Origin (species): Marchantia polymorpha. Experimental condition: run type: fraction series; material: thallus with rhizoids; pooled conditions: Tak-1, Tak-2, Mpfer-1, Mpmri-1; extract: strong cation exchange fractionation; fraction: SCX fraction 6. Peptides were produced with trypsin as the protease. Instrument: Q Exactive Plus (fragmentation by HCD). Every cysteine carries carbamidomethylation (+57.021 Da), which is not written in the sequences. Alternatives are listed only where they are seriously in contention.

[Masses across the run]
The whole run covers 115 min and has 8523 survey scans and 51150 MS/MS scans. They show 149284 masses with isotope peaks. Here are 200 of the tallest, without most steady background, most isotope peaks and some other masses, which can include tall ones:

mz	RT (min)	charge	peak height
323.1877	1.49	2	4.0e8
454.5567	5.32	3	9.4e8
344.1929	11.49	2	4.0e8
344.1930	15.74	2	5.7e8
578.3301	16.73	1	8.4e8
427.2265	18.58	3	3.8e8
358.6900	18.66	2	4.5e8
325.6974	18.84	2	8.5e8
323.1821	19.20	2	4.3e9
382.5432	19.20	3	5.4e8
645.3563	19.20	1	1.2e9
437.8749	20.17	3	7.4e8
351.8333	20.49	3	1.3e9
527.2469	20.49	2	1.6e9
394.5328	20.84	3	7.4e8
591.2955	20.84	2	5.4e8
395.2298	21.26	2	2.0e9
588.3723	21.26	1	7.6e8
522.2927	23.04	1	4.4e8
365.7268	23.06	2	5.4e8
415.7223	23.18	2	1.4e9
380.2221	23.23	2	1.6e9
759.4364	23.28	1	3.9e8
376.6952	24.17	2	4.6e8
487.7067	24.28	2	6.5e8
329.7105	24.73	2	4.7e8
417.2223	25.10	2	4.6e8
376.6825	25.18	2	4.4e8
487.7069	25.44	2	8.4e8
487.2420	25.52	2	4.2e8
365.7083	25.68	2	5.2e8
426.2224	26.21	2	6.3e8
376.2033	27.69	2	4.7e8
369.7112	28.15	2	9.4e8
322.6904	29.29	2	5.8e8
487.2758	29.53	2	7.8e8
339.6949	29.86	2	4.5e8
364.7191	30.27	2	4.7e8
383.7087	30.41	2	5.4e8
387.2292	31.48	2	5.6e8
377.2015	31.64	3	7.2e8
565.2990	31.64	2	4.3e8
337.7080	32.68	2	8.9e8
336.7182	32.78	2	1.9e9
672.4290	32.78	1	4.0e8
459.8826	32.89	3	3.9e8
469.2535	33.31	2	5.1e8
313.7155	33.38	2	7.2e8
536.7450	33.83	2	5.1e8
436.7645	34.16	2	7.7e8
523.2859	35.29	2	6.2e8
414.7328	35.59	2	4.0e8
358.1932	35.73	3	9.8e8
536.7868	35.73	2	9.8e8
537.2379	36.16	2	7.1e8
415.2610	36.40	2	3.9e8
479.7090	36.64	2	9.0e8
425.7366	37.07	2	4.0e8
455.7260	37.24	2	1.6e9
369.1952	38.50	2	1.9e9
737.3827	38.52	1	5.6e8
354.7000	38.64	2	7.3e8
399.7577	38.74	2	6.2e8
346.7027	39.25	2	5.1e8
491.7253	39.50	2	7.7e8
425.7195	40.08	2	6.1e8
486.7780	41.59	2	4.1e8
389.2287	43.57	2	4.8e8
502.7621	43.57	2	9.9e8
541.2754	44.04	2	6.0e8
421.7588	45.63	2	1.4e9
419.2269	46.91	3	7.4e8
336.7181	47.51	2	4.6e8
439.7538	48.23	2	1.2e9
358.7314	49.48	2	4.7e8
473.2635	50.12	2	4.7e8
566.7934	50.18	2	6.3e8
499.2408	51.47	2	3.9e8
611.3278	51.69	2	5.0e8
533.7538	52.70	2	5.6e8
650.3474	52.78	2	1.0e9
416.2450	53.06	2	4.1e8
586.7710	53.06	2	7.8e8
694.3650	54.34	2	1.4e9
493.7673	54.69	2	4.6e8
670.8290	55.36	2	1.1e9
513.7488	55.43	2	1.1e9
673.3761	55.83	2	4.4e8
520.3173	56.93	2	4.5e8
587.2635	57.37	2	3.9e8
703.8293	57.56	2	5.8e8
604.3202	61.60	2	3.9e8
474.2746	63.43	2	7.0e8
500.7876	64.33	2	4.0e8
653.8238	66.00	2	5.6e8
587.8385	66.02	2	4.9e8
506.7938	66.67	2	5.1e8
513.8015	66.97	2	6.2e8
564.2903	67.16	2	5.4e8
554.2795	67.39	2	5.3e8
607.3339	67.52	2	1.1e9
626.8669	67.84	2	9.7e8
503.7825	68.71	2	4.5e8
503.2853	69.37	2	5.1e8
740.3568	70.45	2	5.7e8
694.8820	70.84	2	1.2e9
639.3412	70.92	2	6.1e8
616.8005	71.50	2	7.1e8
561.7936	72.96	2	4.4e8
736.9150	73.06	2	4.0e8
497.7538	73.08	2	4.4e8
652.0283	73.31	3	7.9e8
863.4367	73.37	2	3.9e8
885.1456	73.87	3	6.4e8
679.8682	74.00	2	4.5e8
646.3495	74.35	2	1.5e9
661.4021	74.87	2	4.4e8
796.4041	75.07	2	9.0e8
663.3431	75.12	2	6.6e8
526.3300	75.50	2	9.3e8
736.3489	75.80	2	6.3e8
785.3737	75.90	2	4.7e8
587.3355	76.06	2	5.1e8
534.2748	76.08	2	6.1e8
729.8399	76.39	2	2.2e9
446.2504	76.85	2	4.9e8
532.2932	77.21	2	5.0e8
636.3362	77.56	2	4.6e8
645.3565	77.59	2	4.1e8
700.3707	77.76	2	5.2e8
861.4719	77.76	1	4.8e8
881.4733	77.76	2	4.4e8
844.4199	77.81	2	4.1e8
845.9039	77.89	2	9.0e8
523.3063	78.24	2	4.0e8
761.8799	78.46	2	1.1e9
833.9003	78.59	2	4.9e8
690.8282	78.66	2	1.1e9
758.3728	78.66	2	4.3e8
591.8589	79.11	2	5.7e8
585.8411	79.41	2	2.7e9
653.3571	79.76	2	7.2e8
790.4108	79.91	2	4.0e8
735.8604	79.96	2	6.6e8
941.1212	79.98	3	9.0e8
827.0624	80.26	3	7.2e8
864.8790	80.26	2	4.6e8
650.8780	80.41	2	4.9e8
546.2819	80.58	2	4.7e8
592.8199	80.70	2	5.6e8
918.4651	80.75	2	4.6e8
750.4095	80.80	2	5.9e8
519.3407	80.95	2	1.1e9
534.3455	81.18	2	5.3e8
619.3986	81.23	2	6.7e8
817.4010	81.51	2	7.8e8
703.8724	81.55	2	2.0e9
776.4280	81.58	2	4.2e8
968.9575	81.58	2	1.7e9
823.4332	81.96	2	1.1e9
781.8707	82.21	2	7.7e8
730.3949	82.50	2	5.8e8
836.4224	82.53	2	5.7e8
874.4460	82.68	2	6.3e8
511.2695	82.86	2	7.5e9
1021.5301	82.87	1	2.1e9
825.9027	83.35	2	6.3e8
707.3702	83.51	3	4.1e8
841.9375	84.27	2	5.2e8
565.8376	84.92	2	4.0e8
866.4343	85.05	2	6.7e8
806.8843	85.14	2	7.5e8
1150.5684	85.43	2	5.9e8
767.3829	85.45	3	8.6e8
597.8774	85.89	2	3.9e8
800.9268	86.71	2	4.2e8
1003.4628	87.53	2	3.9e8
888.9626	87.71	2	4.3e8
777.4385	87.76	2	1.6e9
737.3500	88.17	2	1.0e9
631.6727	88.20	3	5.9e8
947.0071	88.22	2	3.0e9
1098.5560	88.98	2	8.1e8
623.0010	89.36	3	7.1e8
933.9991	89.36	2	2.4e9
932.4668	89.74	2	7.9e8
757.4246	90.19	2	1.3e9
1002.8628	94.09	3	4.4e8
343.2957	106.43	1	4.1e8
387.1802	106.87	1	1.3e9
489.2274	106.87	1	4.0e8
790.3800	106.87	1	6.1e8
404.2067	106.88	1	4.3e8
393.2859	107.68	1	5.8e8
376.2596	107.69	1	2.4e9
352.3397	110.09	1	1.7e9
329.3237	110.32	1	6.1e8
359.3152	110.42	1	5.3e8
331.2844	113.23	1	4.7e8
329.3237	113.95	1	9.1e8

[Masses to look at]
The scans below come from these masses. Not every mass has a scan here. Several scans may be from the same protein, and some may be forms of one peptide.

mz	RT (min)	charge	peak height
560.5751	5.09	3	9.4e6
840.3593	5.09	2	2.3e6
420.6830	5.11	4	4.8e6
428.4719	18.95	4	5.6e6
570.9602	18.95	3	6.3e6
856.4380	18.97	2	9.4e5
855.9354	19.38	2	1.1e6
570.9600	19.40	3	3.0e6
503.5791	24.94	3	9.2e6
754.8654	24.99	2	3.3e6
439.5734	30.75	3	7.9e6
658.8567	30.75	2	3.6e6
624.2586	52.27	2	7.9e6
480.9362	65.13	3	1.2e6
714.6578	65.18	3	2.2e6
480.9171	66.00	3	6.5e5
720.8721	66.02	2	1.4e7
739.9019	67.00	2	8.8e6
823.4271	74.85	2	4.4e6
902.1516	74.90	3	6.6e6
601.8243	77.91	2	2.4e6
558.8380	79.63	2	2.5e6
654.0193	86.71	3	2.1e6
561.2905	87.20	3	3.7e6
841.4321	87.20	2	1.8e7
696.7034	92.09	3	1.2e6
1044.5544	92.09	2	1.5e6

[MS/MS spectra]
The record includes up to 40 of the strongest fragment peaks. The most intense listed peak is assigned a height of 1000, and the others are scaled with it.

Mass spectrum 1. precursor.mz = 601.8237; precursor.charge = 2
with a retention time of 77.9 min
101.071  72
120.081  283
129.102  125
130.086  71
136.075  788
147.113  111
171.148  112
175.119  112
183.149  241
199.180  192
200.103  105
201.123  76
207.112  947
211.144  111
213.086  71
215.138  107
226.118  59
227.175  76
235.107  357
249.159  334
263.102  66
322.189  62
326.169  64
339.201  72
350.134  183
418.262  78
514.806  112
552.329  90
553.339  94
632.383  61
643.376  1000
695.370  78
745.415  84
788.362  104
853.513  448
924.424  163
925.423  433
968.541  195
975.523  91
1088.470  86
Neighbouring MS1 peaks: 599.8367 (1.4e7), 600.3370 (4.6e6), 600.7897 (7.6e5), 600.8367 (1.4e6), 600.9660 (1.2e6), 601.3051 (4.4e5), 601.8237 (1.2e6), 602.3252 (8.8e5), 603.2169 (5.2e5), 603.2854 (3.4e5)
Likeliest peptide: SFDPIPQLSAK
Estimated probability: 99%
Labelled peaks:
mz,ion
643.376,y6
207.112,a2
853.513,y8
235.107,b2
120.081,imm. F
183.149,int. PI-CO
968.541,y9
350.134,b3
129.102,y1-H2O
211.144,int. PI
147.113,y1
418.262,y4
201.123,y2-NH3
101.071,imm. Q
339.201,int. IPQ
130.086,y1-NH3
213.086,int. DP
263.102,int. FD
326.169,int. DPI
322.189,y6^2
226.118,int. PQ

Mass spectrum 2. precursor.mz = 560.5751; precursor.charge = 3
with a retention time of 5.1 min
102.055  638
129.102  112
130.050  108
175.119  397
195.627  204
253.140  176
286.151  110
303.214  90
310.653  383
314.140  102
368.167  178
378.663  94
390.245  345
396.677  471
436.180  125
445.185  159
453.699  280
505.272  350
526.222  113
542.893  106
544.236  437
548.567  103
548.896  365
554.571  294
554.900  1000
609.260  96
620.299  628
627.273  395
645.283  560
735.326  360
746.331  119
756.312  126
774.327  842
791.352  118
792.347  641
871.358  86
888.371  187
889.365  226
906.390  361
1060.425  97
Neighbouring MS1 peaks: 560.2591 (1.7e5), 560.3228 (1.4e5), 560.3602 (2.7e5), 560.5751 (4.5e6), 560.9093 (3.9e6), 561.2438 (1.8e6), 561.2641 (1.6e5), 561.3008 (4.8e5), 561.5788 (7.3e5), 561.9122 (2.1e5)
Likeliest peptide: EREETENGDDDSKR
Estimated probability: 99%
Labelled peaks:
mz,ion
554.900,precursor-NH3^3
774.327,b6
792.347,y7
102.055,a1
620.299,y5
645.283,b5
396.677,y7^2
544.236,b4
175.119,y1
627.273,b5-H2O
310.653,y5^2
906.390,y8
735.326,y6
505.272,y4
390.245,y3
554.571,precursor-H2O^3
453.699,y8^2
889.365,y8-NH3
195.627,y3^2
888.371,b7
368.167,y6^2
253.140,y4^2
445.185,y8-NH3^2
756.312,b6-H2O
436.180,b7-NH3^2
746.331,a6
526.222,b4-H2O
286.151,b2
314.140,b5-H2O^2
1060.425,b9
378.663,b6-H2O^2
303.214,y2

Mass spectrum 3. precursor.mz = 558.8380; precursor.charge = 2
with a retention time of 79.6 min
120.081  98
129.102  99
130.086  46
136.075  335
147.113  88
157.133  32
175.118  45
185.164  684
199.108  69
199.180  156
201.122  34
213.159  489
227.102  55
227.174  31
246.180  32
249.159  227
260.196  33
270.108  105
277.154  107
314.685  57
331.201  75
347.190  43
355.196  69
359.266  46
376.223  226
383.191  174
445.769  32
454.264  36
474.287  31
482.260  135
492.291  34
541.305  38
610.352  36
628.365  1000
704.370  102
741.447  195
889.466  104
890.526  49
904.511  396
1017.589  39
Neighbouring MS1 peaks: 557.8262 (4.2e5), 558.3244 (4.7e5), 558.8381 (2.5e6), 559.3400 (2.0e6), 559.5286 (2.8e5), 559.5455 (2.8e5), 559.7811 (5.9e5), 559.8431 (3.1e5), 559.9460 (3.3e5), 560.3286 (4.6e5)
Likeliest peptide: VLYIPGDIVK
Estimated probability: 99%
Labelled peaks:
mz,ion
628.365,y6
185.164,a2
213.159,b2
904.511,y8
136.075,imm. Y
249.159,int. LY-CO
376.223,b3
741.447,y7
383.191,int. IPGD
482.260,int. PGDIV
277.154,int. LY
270.108,int. PGD
129.102,y1-H2O
147.113,y1
314.685,y6^2
130.086,y1-NH3
359.266,y3
1017.589,y9
610.352,y6-H2O
246.180,y2
474.287,y4

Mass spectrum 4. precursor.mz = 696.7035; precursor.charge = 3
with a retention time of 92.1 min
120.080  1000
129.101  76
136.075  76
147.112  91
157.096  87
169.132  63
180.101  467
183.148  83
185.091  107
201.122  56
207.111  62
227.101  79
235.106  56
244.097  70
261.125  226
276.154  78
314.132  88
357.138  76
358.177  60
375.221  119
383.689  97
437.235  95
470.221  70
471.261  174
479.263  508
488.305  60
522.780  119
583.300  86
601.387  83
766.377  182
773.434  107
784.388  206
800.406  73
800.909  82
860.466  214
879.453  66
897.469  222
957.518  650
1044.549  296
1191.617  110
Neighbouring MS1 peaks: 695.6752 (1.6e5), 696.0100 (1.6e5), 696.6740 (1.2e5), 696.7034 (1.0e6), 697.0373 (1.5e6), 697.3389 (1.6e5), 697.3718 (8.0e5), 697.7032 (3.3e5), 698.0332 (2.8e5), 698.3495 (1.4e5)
Likeliest peptide: LM[Oxidation]PLPESLFSPSGDLIVEK
Estimated probability: 99%
Labelled peaks:
mz,ion
120.080,imm. F
957.518,y9
479.263,y9^2
1044.549,precursor^2
261.125,b2
897.469,b8
860.466,y8
784.388,b7
766.377,b7-H2O
471.261,b4
375.221,y3
522.780,y10^2
1191.617,y11
185.091,int. SP
773.434,y7
437.235,int. PLPE
147.112,y1
314.132,int. PES
157.096,int. SP-CO
601.387,y5
800.909,y15-NH3^2
227.101,int. PE
276.154,y2
357.138,int. PSGD
129.101,y1-H2O
800.406,y15-H2O^2
470.221,int. PSGDL
879.453,b8-H2O
207.111,int. FS-CO
488.305,y4
358.177,b3
235.106,int. FS
201.122,int. SL

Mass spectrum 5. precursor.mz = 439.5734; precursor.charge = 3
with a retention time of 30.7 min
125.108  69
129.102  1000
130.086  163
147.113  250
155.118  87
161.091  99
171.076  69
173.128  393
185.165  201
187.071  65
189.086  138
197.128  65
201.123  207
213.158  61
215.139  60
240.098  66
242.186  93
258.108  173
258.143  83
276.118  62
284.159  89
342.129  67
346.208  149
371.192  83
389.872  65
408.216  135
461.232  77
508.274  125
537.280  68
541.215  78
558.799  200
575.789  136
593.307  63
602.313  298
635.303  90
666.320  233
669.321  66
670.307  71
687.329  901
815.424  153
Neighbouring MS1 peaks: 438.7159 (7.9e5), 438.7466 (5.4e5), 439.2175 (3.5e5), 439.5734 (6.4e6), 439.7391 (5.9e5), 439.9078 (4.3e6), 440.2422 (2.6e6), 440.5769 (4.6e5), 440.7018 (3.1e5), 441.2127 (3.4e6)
Likeliest peptide: LSTSLKPEDAQK
Estimated probability: 99%
Labelled peaks:
mz,ion
129.102,y1-H2O
687.329,y6
173.128,a2
602.313,y11^2
147.113,y1
201.123,b2
558.799,y10^2
258.108,int. STS-H2O
130.086,y1-NH3
815.424,y7
346.208,y3
189.086,int. ST
408.216,y7^2
508.274,y9^2
161.091,int. ST-CO
242.186,int. LK
284.159,b3-H2O
258.143,y2-NH3
371.192,b4-H2O
461.232,y4
670.307,y6-NH3
171.076,int. ST-H2O
342.129,int. PED
669.321,y6-H2O
187.071,int. DA
593.307,y11-H2O^2
276.118,int. STS

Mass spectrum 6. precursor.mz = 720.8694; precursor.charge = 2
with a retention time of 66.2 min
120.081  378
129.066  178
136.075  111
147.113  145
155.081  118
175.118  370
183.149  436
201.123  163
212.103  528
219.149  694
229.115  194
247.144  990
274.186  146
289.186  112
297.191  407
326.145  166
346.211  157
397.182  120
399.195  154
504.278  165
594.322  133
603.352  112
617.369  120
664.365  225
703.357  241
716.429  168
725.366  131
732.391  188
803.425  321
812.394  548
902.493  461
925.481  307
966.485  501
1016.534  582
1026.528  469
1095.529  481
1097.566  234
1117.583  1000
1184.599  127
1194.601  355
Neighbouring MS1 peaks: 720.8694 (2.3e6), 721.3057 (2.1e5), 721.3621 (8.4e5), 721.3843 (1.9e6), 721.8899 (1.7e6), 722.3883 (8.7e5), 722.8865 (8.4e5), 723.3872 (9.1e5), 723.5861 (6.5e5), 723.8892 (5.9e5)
Likeliest peptide: VFVEYADTQGAIK
Estimated probability: 99%
Labelled peaks:
mz,ion
247.144,b2
219.149,a2
966.485,y9
1095.529,y10
120.081,imm. F
1194.601,y11
803.425,y8
732.391,y7
346.211,b3
147.113,y1
136.075,imm. Y
Likely also present: AGAGSATLSMAYAAAK [z=2] - b2 129.066, y3 289.186, y6 594.322, y7 725.366, y8 812.394, y9 925.481, y10 1026.528, y11 1097.566, y12 1184.599

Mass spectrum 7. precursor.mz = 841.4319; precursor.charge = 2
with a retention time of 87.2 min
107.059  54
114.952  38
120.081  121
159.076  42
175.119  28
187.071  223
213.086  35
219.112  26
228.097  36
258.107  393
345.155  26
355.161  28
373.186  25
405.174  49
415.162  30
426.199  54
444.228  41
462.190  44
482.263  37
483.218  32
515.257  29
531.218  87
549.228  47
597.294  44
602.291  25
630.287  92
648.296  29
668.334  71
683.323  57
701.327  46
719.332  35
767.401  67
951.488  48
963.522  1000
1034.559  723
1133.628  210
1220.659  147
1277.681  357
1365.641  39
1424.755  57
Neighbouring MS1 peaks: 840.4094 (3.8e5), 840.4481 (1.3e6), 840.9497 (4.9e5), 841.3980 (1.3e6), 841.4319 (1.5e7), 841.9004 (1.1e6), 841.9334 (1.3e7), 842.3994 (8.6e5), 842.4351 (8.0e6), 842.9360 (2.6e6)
Likeliest peptide: DAAFGSVAPVVATFSSR
Estimated probability: 99%
Labelled peaks:
mz,ion
963.522,y9
1034.559,y10
258.107,b3
1277.681,y13
187.071,b2
1133.628,y11
1220.659,y12
120.081,imm. F
630.287,b7-H2O
531.218,b6-H2O
668.334,y6
767.401,y7
1424.755,y14
405.174,b4
549.228,b6
701.327,b8-H2O
597.294,y5
159.076,a2
482.263,y9^2
719.332,b8
648.296,b7
175.119,y1
219.112,int. AF

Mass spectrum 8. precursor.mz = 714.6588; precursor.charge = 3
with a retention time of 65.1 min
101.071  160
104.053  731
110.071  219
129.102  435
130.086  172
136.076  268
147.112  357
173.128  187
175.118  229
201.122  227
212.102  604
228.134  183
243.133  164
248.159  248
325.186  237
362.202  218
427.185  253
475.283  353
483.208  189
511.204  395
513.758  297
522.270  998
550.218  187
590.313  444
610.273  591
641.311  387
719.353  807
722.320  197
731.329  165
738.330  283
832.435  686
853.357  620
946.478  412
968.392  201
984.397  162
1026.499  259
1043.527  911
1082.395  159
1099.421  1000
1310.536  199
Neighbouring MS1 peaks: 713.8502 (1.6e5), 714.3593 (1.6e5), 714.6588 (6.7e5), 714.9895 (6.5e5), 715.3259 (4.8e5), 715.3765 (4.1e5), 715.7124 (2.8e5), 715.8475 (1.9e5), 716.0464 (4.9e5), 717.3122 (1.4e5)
Likeliest peptide: MNQHVQDMDPNLEDLNTK
Estimated probability: 99%
Labelled peaks:
mz,ion
1099.421,b9
522.270,y9^2
1043.527,y9
719.353,y6
104.053,imm. M
832.435,y7
853.357,b7
212.102,int. PN
610.273,b5
590.313,y5
129.102,y1-H2O
946.478,y8
511.204,b4
147.112,y1
475.283,y4
513.758,y9-NH3^2
738.330,b6
1026.499,y9-NH3
427.185,b7^2
248.159,y2
325.186,int. PNL
110.071,imm. H
362.202,y3
483.208,a4
550.218,b9^2
228.134,int. VQ
130.086,y1-NH3
243.133,int. LE
984.397,b8
101.071,imm. Q
1082.395,b9-NH3

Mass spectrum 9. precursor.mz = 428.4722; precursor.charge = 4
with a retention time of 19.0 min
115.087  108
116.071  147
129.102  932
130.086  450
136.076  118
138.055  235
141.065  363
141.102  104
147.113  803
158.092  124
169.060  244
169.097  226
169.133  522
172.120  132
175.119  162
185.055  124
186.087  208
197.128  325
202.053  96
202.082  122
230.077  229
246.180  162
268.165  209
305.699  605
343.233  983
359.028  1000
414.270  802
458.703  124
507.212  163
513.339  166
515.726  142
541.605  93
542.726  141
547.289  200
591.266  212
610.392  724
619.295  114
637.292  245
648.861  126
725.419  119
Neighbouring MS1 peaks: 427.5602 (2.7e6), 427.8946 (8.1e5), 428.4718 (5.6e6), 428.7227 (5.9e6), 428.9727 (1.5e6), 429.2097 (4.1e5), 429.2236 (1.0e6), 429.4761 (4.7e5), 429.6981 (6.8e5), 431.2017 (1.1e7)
Likeliest peptide: ANDNGKEEKDPVAPVK
Estimated probability: 99%
Labelled peaks:
mz,ion
343.233,y3
129.102,y1-H2O
147.113,y1
414.270,y4
610.392,y6
305.699,y6^2
169.133,int. PV-CO
130.086,y1-NH3
197.128,int. PV
169.060,b2-NH3
230.077,int. ND
169.097,int. AP
268.165,int. PVA
186.087,b2
513.339,y5
246.180,y2
542.726,b10-NH3^2
172.120,y3^2
648.861,y12^2
158.092,a2
202.082,int. ND-CO
725.419,y7
141.102,int. AP-CO

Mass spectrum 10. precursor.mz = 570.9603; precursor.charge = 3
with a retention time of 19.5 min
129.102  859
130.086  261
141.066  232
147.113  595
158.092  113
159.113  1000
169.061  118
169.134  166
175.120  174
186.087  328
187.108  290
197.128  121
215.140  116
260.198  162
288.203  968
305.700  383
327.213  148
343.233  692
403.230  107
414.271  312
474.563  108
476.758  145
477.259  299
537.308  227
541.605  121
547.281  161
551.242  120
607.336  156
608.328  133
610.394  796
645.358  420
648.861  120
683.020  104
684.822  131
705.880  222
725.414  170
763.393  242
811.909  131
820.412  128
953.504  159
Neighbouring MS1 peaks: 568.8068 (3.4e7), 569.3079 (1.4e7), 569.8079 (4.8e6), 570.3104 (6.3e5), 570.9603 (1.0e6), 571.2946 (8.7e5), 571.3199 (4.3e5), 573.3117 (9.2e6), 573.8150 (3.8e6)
Same neutral mass as scan 9, in a different charge state. The peaks in common include that scan's b2, y1, y3, y4, y6, y6^2, y7 and y12^2.
Likeliest peptide: ANDNGKEEKDPVAPVK
Estimated probability: 99%
Labelled peaks:
mz,ion
129.102,y1-H2O
610.394,y6
343.233,y3
147.113,y1
305.700,y6^2
186.087,b2
414.271,y4
130.086,y1-NH3
763.393,y14^2
705.880,y13^2
725.414,y7
169.134,int. PV-CO
547.281,y15^3
811.909,y15-NH3^2
684.822,b13^2
820.412,y15^2
197.128,int. PV
551.242,b10^2
648.861,y12^2
169.061,b2-NH3
158.092,a2

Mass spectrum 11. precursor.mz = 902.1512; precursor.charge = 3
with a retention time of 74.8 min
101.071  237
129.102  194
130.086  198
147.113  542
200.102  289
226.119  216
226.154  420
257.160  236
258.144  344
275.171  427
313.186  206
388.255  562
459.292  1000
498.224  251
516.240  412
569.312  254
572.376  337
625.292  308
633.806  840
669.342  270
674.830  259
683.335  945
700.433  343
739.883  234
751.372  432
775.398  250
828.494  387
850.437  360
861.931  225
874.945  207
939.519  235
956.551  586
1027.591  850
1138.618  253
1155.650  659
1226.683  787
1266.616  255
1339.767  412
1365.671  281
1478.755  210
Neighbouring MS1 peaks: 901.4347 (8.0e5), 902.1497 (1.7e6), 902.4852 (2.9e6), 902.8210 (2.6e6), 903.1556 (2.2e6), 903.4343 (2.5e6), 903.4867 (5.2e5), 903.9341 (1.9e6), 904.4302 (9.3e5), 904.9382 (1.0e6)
Likeliest peptide: ATASGQPKPDQANVLAQAQQQIALQK
Estimated probability: 99%
Labelled peaks:
mz,ion
459.292,y4
683.335,b14^2
1027.591,y9
633.806,b13^2
1226.683,y11
1155.650,y10
956.551,y8
388.255,y3
147.113,y1
275.171,y2
226.154,int. PK
516.240,b6
1339.767,y12
828.494,y7
258.144,y2-NH3
700.433,y6
572.376,y5
625.292,b13-NH3^2
200.102,int. QA
1365.671,b14
674.830,b14-NH3^2
1266.616,b13
1138.618,y10-NH3
775.398,b16^2
101.071,imm. Q
257.160,y2-H2O
939.519,y8-NH3
739.883,b15^2
226.119,b3-H2O
1478.755,b15
874.945,b18^2
313.186,int. LAQ
130.086,y1-NH3
129.102,y1-H2O

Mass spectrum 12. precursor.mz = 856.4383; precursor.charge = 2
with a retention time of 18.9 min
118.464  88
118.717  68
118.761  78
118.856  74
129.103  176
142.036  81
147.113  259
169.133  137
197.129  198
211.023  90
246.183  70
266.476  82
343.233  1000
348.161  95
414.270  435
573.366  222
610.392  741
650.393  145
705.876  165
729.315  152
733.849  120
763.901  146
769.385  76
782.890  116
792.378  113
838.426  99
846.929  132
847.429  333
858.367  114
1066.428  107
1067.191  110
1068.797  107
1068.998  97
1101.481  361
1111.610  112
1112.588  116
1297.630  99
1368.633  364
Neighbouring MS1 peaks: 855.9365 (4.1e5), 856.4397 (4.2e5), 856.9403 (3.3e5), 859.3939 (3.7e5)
Likeliest peptide: ANDNGKEEKDPVAPVK with an M+1 precursor
Estimated probability: 99%
Labelled peaks:
mz,ion
343.233,y3
610.392,y6
414.270,y4
1368.633,b13
1101.481,b10
847.429,precursor-NH3^2
147.113,y1
197.129,int. PV
129.103,y1-H2O
705.876,y13^2
729.315,b7
169.133,int. PV-CO
846.929,precursor-H2O^2
782.890,b15^2
858.367,b8
1111.610,y10
246.183,y2

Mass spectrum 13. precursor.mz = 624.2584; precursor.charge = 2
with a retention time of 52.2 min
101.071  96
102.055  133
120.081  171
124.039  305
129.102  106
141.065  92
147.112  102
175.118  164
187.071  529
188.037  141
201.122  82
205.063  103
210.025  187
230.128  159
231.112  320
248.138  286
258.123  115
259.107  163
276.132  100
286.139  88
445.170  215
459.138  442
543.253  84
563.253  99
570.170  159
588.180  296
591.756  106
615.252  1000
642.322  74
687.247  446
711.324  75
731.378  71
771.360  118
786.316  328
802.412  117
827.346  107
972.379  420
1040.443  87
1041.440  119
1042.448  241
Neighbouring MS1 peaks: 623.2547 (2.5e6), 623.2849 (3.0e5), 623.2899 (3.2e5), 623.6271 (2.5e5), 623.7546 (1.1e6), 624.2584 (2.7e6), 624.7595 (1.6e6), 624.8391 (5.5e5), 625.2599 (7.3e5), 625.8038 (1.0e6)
Likeliest peptide: not identified

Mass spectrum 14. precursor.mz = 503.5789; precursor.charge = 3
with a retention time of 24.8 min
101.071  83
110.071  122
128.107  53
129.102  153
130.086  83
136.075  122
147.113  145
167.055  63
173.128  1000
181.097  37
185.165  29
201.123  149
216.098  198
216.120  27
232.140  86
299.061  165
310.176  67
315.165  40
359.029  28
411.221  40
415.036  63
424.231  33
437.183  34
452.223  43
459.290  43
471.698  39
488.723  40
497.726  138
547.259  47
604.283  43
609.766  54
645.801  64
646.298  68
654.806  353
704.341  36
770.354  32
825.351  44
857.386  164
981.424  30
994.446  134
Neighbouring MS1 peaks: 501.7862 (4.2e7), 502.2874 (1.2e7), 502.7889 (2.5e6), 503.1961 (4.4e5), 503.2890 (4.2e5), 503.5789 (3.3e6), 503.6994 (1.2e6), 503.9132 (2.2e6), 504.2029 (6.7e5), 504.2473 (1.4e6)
Likeliest peptide: TVTNVHSETETYK
Estimated probability: 99%
Labelled peaks:
mz,ion
173.128,a2
654.806,y11^2
216.098,int. TN
857.386,y7
129.102,y1-H2O
201.123,b2
147.113,y1
497.726,y8^2
994.446,y8
136.075,imm. Y
110.071,imm. H
130.086,y1-NH3
646.298,y11-NH3^2
310.176,y2
645.801,y11-H2O^2
547.259,y9^2
452.223,int. TNVH
604.283,y10^2
488.723,y8-H2O^2
411.221,y3
315.165,int. VTN
704.341,y12^2
770.354,y6

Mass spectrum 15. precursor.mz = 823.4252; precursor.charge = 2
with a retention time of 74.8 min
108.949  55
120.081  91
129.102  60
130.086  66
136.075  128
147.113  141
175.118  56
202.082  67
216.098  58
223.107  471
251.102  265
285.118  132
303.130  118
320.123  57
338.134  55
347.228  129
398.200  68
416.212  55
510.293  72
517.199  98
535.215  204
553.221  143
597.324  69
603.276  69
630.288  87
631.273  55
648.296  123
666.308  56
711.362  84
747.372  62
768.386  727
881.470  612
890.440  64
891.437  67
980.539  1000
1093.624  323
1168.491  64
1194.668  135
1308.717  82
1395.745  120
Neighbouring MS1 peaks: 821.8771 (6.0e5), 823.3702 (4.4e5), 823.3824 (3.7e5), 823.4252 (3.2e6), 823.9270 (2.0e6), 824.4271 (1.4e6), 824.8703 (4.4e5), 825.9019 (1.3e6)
Likeliest peptide: SYSNTIVLGNSYSIK
Estimated probability: 99%
Labelled peaks:
mz,ion
980.539,y9
768.386,y7
881.470,y8
223.107,a2
1093.624,y10
251.102,b2
535.215,b5-H2O
553.221,b5
147.113,y1
1194.668,y11
285.118,int. SNT-H2O
347.228,y3
136.075,imm. Y
648.296,b6-H2O
1395.745,y13
303.130,int. SNT
711.362,y6
1308.717,y12
510.293,y4
597.324,y5
202.082,int. SN
130.086,y1-NH3
747.372,b7-H2O
129.102,y1-H2O
216.098,int. NT
320.123,b3-H2O
666.308,b6
416.212,int. SNTI
338.134,b3

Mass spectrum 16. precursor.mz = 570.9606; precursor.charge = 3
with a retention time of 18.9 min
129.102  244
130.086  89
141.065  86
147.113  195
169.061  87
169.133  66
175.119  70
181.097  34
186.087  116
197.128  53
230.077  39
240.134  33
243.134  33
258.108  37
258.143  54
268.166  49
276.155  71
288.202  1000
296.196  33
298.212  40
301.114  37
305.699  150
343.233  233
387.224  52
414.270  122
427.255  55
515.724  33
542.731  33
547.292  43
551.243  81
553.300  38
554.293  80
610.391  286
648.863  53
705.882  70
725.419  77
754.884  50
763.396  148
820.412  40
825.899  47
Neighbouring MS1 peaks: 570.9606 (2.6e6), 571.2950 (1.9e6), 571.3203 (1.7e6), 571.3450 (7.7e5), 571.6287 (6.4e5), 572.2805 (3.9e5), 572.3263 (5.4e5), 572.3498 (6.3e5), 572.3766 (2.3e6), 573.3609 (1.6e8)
Same neutral mass as scan 9, in a different charge state and at about the same time. The peaks in common include that scan's b2, y1, y3, y4, y6, y6^2, y7 and y12^2.
Likeliest peptide: ANDNGKEEKDPVAPVK
Estimated probability: 99%
Labelled peaks:
mz,ion
610.391,y6
129.102,y1-H2O
343.233,y3
147.113,y1
305.699,y6^2
763.396,y14^2
414.270,y4
186.087,b2
130.086,y1-NH3
169.061,b2-NH3
551.243,b10^2
725.419,y7
705.882,y13^2
169.133,int. PV-CO
258.143,int. KE
197.128,int. PV
648.863,y12^2
754.884,y14-NH3^2
268.166,int. PVA
547.292,y10-H2O^2
820.412,y15^2
230.077,int. ND
301.114,b3
240.134,int. KE-H2O
542.731,b10-NH3^2

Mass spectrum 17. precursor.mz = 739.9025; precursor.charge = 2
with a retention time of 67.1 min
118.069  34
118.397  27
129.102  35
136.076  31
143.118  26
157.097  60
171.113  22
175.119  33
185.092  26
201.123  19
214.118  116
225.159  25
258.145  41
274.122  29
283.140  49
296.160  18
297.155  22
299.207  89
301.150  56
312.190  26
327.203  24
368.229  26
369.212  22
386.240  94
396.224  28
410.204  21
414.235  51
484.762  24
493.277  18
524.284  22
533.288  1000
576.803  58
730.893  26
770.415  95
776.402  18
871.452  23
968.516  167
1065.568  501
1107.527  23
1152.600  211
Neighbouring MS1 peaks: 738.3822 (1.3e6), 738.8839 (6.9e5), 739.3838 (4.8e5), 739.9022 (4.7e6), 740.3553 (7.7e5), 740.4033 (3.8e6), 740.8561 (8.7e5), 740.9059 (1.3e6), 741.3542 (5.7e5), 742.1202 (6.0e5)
Likeliest peptide: GVGLSPPTPNSSPIR
Estimated probability: 99%
Labelled peaks:
mz,ion
533.288,y10^2
1065.568,y10
1152.600,y11
968.516,y9
214.118,b3
770.415,y7
386.240,a5
299.207,a4
157.097,b2
576.803,y11^2
414.235,b5
258.145,int. GLS
129.102,a2
175.119,y1
396.224,b5-H2O
185.092,int. SP
143.118,int. GL-CO
730.893,precursor-H2O^2
368.229,y3-NH3
327.203,b4
484.762,y9^2
171.113,int. GL
524.284,y10-H2O^2
410.204,int. PTPN
201.123,int. LS
296.160,int. PPT
493.277,b6-H2O

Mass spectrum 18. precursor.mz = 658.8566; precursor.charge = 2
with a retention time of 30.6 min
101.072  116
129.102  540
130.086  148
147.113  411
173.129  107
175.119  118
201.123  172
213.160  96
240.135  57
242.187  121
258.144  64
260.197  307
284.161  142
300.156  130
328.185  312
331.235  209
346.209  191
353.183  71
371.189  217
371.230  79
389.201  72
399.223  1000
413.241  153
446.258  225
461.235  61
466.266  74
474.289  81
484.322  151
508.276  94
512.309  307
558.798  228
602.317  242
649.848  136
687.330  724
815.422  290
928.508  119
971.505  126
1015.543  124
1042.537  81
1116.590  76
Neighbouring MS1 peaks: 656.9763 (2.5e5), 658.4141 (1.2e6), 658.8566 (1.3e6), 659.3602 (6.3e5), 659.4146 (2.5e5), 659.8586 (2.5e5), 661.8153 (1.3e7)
The same neutral mass as scan 5, in a different charge state and at about the same time. Recurring here: that scan's y1, y3, y4, y6, y7, y9^2, y10^2 and y11^2.
Likeliest peptide: LSTSLKPEDAQK
Estimated probability: 99%
Labelled peaks:
mz,ion
687.330,y6
129.102,y1-H2O
147.113,y1
815.422,y7
602.317,y11^2
558.798,y10^2
371.189,b4-H2O
346.209,y3
201.123,b2
130.086,y1-NH3
284.161,b3-H2O
649.848,precursor-H2O^2
971.505,b9
1015.543,y9
242.187,int. LK
928.508,y8
101.072,imm. Q
173.129,a2
508.276,y9^2
1042.537,b10
1116.590,y10
389.201,b4
258.144,y2-NH3
461.235,y4

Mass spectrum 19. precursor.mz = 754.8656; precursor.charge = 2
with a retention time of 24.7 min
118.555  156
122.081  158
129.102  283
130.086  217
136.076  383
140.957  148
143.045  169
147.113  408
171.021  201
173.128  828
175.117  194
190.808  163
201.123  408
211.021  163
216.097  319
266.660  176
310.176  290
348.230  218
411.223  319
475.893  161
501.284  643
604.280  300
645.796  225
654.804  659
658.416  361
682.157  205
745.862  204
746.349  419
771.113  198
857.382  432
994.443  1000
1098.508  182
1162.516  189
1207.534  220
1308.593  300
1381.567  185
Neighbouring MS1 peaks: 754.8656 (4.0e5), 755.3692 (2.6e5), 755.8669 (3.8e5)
The same neutral mass as scan 14, in a different charge state and at about the same time. The peaks in common include scan 14's b2, y1, y2, y3, y7, y8, y10^2 and y11^2.
Likeliest peptide: TVTNVHSETETYK
Estimated probability: 99%
Labelled peaks:
mz,ion
994.443,y8
173.128,a2
654.804,y11^2
857.382,y7
746.349,precursor-NH3^2
147.113,y1
201.123,b2
136.076,imm. Y
216.097,int. TN
411.223,y3
604.280,y10^2
1308.593,y11
310.176,y2
129.102,y1-H2O
645.796,y11-H2O^2
130.086,y1-NH3
745.862,precursor-H2O^2
1098.508,b10

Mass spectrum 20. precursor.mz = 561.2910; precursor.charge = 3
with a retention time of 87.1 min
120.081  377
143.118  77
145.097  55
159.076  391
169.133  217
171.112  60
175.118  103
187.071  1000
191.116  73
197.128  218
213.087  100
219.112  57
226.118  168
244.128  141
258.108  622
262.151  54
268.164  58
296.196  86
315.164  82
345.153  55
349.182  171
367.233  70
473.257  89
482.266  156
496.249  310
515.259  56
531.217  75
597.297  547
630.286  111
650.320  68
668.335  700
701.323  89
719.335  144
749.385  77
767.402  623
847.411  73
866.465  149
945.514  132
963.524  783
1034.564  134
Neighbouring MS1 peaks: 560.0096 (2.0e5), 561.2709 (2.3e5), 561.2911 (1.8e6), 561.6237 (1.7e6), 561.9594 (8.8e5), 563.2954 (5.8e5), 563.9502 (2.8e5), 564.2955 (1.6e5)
The same neutral mass as scan 7, in a different charge state and at about the same time. Shared peaks include that scan's b8, y1, y5, y6, y7, y9, y9^2 and y10.
Likeliest peptide: DAAFGSVAPVVATFSSR
Estimated probability: 99%
Labelled peaks:
mz,ion
187.071,b2
963.524,y9
668.335,y6
767.402,y7
258.108,b3
597.297,y5
159.076,a2
120.081,imm. F
496.249,y4
197.128,int. PV
169.133,int. PV-CO
349.182,y3
226.118,int. GSV-H2O
482.266,y9^2
866.465,y8
719.335,b8
244.128,int. GSV
1034.564,y10
945.514,y9-H2O
630.286,b7-H2O
175.118,y1
701.323,b8-H2O
473.257,y9-H2O^2
296.196,int. PVV
315.164,int. GSVA
143.118,int. VA-CO
749.385,y7-H2O
531.217,b6-H2O
191.116,int. AF-CO
367.233,int. VAPV
650.320,y6-H2O
171.112,int. VA
268.164,int. VAP
219.112,int. AF
262.151,y2

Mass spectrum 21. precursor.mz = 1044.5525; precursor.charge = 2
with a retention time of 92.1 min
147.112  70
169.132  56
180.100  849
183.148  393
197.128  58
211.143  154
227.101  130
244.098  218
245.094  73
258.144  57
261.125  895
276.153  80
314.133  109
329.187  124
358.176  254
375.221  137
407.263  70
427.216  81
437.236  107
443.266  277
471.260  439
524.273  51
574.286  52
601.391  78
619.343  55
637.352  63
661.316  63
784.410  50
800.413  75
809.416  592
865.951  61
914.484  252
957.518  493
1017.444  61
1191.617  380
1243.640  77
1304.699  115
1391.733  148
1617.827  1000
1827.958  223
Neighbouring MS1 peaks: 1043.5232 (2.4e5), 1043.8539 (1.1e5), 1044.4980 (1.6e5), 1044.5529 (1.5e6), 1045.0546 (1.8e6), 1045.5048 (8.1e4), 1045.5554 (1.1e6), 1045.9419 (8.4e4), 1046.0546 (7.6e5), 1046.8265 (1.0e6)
Same neutral mass as scan 4, in a different charge state and at about the same time. Recurring here: scan 4's b3, b4, y1, y2, y3, y5, y9 and y11.
Likeliest peptide: LM[Oxidation]PLPESLFSPSGDLIVEK
Estimated probability: 99%
Labelled peaks:
mz,ion
1617.827,y15
261.125,b2
809.416,y15^2
957.518,y9
471.260,b4
183.148,int. PL-CO
1191.617,y11
443.266,a4
358.176,b3
914.484,y17^2
1827.958,y17
211.143,int. PL
1391.733,y13
375.221,y3
227.101,int. PE
1304.699,y12
314.133,int. PES
437.236,int. PLPE
427.216,int. LPES
276.153,y2
601.391,y5
800.413,y15-H2O^2
245.094,int. M[Oxidation]P
407.263,b4-CH4SO
147.112,y1
637.352,int. PLPESL
661.316,int. PESLFS
865.951,y16^2
197.128,b2-CH4SO
258.144,y2-H2O
574.286,int. PESLF

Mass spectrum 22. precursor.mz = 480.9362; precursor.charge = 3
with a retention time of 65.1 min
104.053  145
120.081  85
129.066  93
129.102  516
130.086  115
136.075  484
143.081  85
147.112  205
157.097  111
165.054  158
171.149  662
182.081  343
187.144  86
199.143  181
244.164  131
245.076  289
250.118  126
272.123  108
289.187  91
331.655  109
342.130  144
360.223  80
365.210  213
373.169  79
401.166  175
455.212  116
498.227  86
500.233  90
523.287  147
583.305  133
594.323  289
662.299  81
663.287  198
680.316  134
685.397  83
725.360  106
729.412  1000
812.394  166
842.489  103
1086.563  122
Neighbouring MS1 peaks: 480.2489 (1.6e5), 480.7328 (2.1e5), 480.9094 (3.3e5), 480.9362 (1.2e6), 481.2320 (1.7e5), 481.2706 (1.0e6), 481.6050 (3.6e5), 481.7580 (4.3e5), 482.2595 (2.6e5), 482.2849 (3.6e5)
Likeliest peptide: VVGVDEIPEDLKK
Estimated probability: 90%
Labelled peaks:
mz,ion
729.412,y6
171.149,a2
129.102,y1-H2O
365.210,y6^2
147.112,y1
199.143,b2
401.166,int. GVDE
342.130,int. PED
583.305,int. PEDLK
1086.563,y9
455.212,int. DEIP
130.086,y1-NH3
272.123,int. GVD
842.489,y7
Likely also present: AGAGSATLSMAYAAAK [z=3] - b2 129.066, y3 289.187, y4 360.223, y5 523.287, y6 594.323, y7 725.360, y8 812.394

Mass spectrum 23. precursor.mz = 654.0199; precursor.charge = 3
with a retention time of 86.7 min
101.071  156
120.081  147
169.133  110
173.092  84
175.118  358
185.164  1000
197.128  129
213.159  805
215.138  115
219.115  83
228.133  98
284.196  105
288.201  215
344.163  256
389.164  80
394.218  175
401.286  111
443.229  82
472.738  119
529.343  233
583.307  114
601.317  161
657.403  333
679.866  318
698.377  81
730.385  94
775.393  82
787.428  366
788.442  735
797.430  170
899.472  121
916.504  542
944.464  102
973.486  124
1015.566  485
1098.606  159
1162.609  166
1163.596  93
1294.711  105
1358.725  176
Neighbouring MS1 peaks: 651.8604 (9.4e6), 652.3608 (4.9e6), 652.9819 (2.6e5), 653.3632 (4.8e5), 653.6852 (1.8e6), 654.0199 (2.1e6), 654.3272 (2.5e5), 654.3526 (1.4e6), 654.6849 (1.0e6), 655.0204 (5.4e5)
Likeliest peptide: VLATDTPVM[Oxidation]VQMQQLLR with an M+1 precursor
Estimated probability: 90%
Labelled peaks:
mz,ion
185.164,a2
213.159,b2
788.442,y6
916.504,y7
1015.566,y8
175.118,y1
657.403,y5
679.866,y11^2
344.163,int. PVM[Oxidation]
529.343,y4
288.201,y2
1358.725,y11
797.430,b8
1162.609,y9
601.317,b6
1098.606,y9-CH4SO
101.071,imm. Q
197.128,int. PV
899.472,y7-NH3
583.307,b6-H2O
401.286,y3
169.133,int. PV-CO
284.196,b3
944.464,b9
228.133,int. VQ
730.385,y12^2
173.092,int. AT
443.229,int. PVM[Oxidation]V
698.377,b7
389.164,int. ATDT

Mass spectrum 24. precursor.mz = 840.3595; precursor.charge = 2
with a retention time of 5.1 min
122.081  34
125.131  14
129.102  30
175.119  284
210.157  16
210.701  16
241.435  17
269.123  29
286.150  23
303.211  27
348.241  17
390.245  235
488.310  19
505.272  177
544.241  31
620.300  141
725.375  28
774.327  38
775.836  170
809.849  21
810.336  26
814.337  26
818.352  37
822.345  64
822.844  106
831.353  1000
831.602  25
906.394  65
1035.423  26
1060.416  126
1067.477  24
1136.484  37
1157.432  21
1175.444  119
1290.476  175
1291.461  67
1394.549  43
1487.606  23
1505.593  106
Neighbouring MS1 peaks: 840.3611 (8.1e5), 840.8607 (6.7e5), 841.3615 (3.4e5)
The same neutral mass as scan 2, in a different charge state and at about the same time. Shared peaks include that scan's b6, b9, y1, y2, y3, y4, y5 and y8.
Likeliest peptide: EREETENGDDDSKR
Estimated probability: 99%
Labelled peaks:
mz,ion
831.353,precursor-H2O^2
175.119,y1
390.245,y3
505.272,y4
1290.476,b11
775.836,y13^2
620.300,y5
1060.416,b9
1175.444,b10
1505.593,b13
906.394,y8
1394.549,y12
774.327,b6
1136.484,y10
544.241,b4
269.123,b2-NH3
303.211,y2
1035.423,y9
286.150,b2
1487.606,b13-H2O
1157.432,b10-H2O

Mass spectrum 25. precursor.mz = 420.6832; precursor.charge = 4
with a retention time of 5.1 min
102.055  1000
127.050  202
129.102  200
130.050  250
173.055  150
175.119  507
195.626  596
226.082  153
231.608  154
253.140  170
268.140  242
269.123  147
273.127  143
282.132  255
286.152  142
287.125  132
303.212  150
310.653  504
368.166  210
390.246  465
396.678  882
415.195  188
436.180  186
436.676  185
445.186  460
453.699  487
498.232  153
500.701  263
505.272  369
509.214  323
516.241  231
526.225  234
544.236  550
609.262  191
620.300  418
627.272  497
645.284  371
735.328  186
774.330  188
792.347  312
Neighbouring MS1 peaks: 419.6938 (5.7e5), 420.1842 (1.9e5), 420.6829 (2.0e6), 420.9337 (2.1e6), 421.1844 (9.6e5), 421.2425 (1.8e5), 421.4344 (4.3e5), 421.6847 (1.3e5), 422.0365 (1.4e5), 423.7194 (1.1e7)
The same neutral mass as scan 2, at another charge and at about the same time. The peaks in common include that scan's y4^2, y5, y5^2, y6, y6^2, y7, y7^2 and y8^2.
Likeliest peptide: EREETENGDDDSKR
Estimated probability: 99%
Labelled peaks:
mz,ion
102.055,a1
396.678,y7^2
195.626,y3^2
544.236,b4
175.119,y1
310.653,y5^2
627.272,b5-H2O
453.699,y8^2
390.246,y3
445.186,y8-NH3^2
620.300,y5
645.284,b5
505.272,y4
509.214,y9-H2O^2
792.347,y7
268.140,b2-H2O
526.225,b4-H2O
516.241,a4
368.166,y6^2
774.330,b6
415.195,b3
735.328,y6
253.140,y4^2
303.212,y2
173.055,int. GD
269.123,b2-NH3
286.152,b2

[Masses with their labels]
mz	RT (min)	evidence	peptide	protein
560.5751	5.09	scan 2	EREETENGDDDSKR	Uncharacterized protein (A0A176WAW9)
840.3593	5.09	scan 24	EREETENGDDDSKR	Uncharacterized protein (A0A176WAW9)
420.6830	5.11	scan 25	EREETENGDDDSKR	Uncharacterized protein (A0A176WAW9)
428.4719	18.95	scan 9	ANDNGKEEKDPVAPVK	Uncharacterized protein (A0A176WAW9)
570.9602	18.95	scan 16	ANDNGKEEKDPVAPVK	Uncharacterized protein (A0A176WAW9)
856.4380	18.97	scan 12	ANDNGKEEKDPVAPVK with an M+1 precursor	Uncharacterized protein (A0A176WAW9)
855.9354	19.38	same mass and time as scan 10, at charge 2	ANDNGKEEKDPVAPVK	Uncharacterized protein (A0A176WAW9)
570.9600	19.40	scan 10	ANDNGKEEKDPVAPVK	Uncharacterized protein (A0A176WAW9)
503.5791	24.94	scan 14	TVTNVHSETETYK	Subtilisin-like protease SBT2.5 (A0A176W233)
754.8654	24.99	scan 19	TVTNVHSETETYK	Subtilisin-like protease SBT2.5 (A0A176W233)
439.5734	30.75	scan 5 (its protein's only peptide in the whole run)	LSTSLKPEDAQK	Uncharacterized protein (A0A176W4Z9) (rests on one peptide)
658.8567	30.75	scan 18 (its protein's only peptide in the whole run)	LSTSLKPEDAQK	Uncharacterized protein (A0A176W4Z9) (rests on one peptide)
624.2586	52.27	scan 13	unknown	-
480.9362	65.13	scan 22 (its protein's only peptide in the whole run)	VVGVDEIPEDLKK	Uncharacterized protein (A0AAF6B4Q2) (rests on one peptide)
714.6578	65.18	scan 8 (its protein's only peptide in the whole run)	MNQHVQDMDPNLEDLNTK	protein-S-isoprenylcysteine alpha-carbonyl methylesterase (A0A176WMP1) (rests on one peptide)
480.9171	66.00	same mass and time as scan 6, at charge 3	VFVEYADTQGAIK	Splicing factor U2af large subunit (A0A176VES7)
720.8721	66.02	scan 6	VFVEYADTQGAIK	Splicing factor U2af large subunit (A0A176VES7)
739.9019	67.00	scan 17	GVGLSPPTPNSSPIR	Subtilisin-like protease SBT2.5 (A0A176W233)
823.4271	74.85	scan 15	SYSNTIVLGNSYSIK	Subtilisin-like protease SBT2.5 (A0A176W233)
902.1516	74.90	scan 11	ATASGQPKPDQANVLAQAQQQIALQK	Splicing factor U2af large subunit (A0A176VES7)
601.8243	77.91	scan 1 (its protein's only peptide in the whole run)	SFDPIPQLSAK	Uncharacterized protein (A0A176VDY4) (rests on one peptide)
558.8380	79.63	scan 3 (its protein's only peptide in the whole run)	VLYIPGDIVK	Dihydrolipoamide acetyltransferase component of pyruvate dehydrogenase complex (A0A176WSG2) (rests on one peptide)
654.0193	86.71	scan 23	VLATDTPVM[Oxidation]VQMQQLLR with an M+1 precursor	Aminotransferase class I/classII large domain-containing protein (A0A176WCJ0)
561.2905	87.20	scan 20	DAAFGSVAPVVATFSSR	Subtilisin-like protease SBT2.5 (A0A176W233)
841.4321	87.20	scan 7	DAAFGSVAPVVATFSSR	Subtilisin-like protease SBT2.5 (A0A176W233)
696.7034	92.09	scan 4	LM[Oxidation]PLPESLFSPSGDLIVEK	Uncharacterized protein (A0A176WAW9)
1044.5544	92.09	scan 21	LM[Oxidation]PLPESLFSPSGDLIVEK	Uncharacterized protein (A0A176WAW9)

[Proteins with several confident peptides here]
- Scans 2, 4, 9, 10, 12, 16, 21, 24 and 25: 3 peptides of Uncharacterized protein (AXG93_339s1010, A0A176WAW9). These scans cover residues 145-158, 161-176 and 269-287 of its 346 residues.
- Scans 6 and 11: 2 peptides of Splicing factor U2af large subunit (AXG93_698s1280, A0A176VES7). These scans cover residues 411-436 and 541-553 of its 585 residues.
- Scans 7, 14, 15, 17, 19 and 20: 4 peptides of Subtilisin-like protease SBT2.5 (AXG93_4542s1220, A0A176W233). These scans cover residues 389-418, 549-565 and 758-770 of its 841 residues.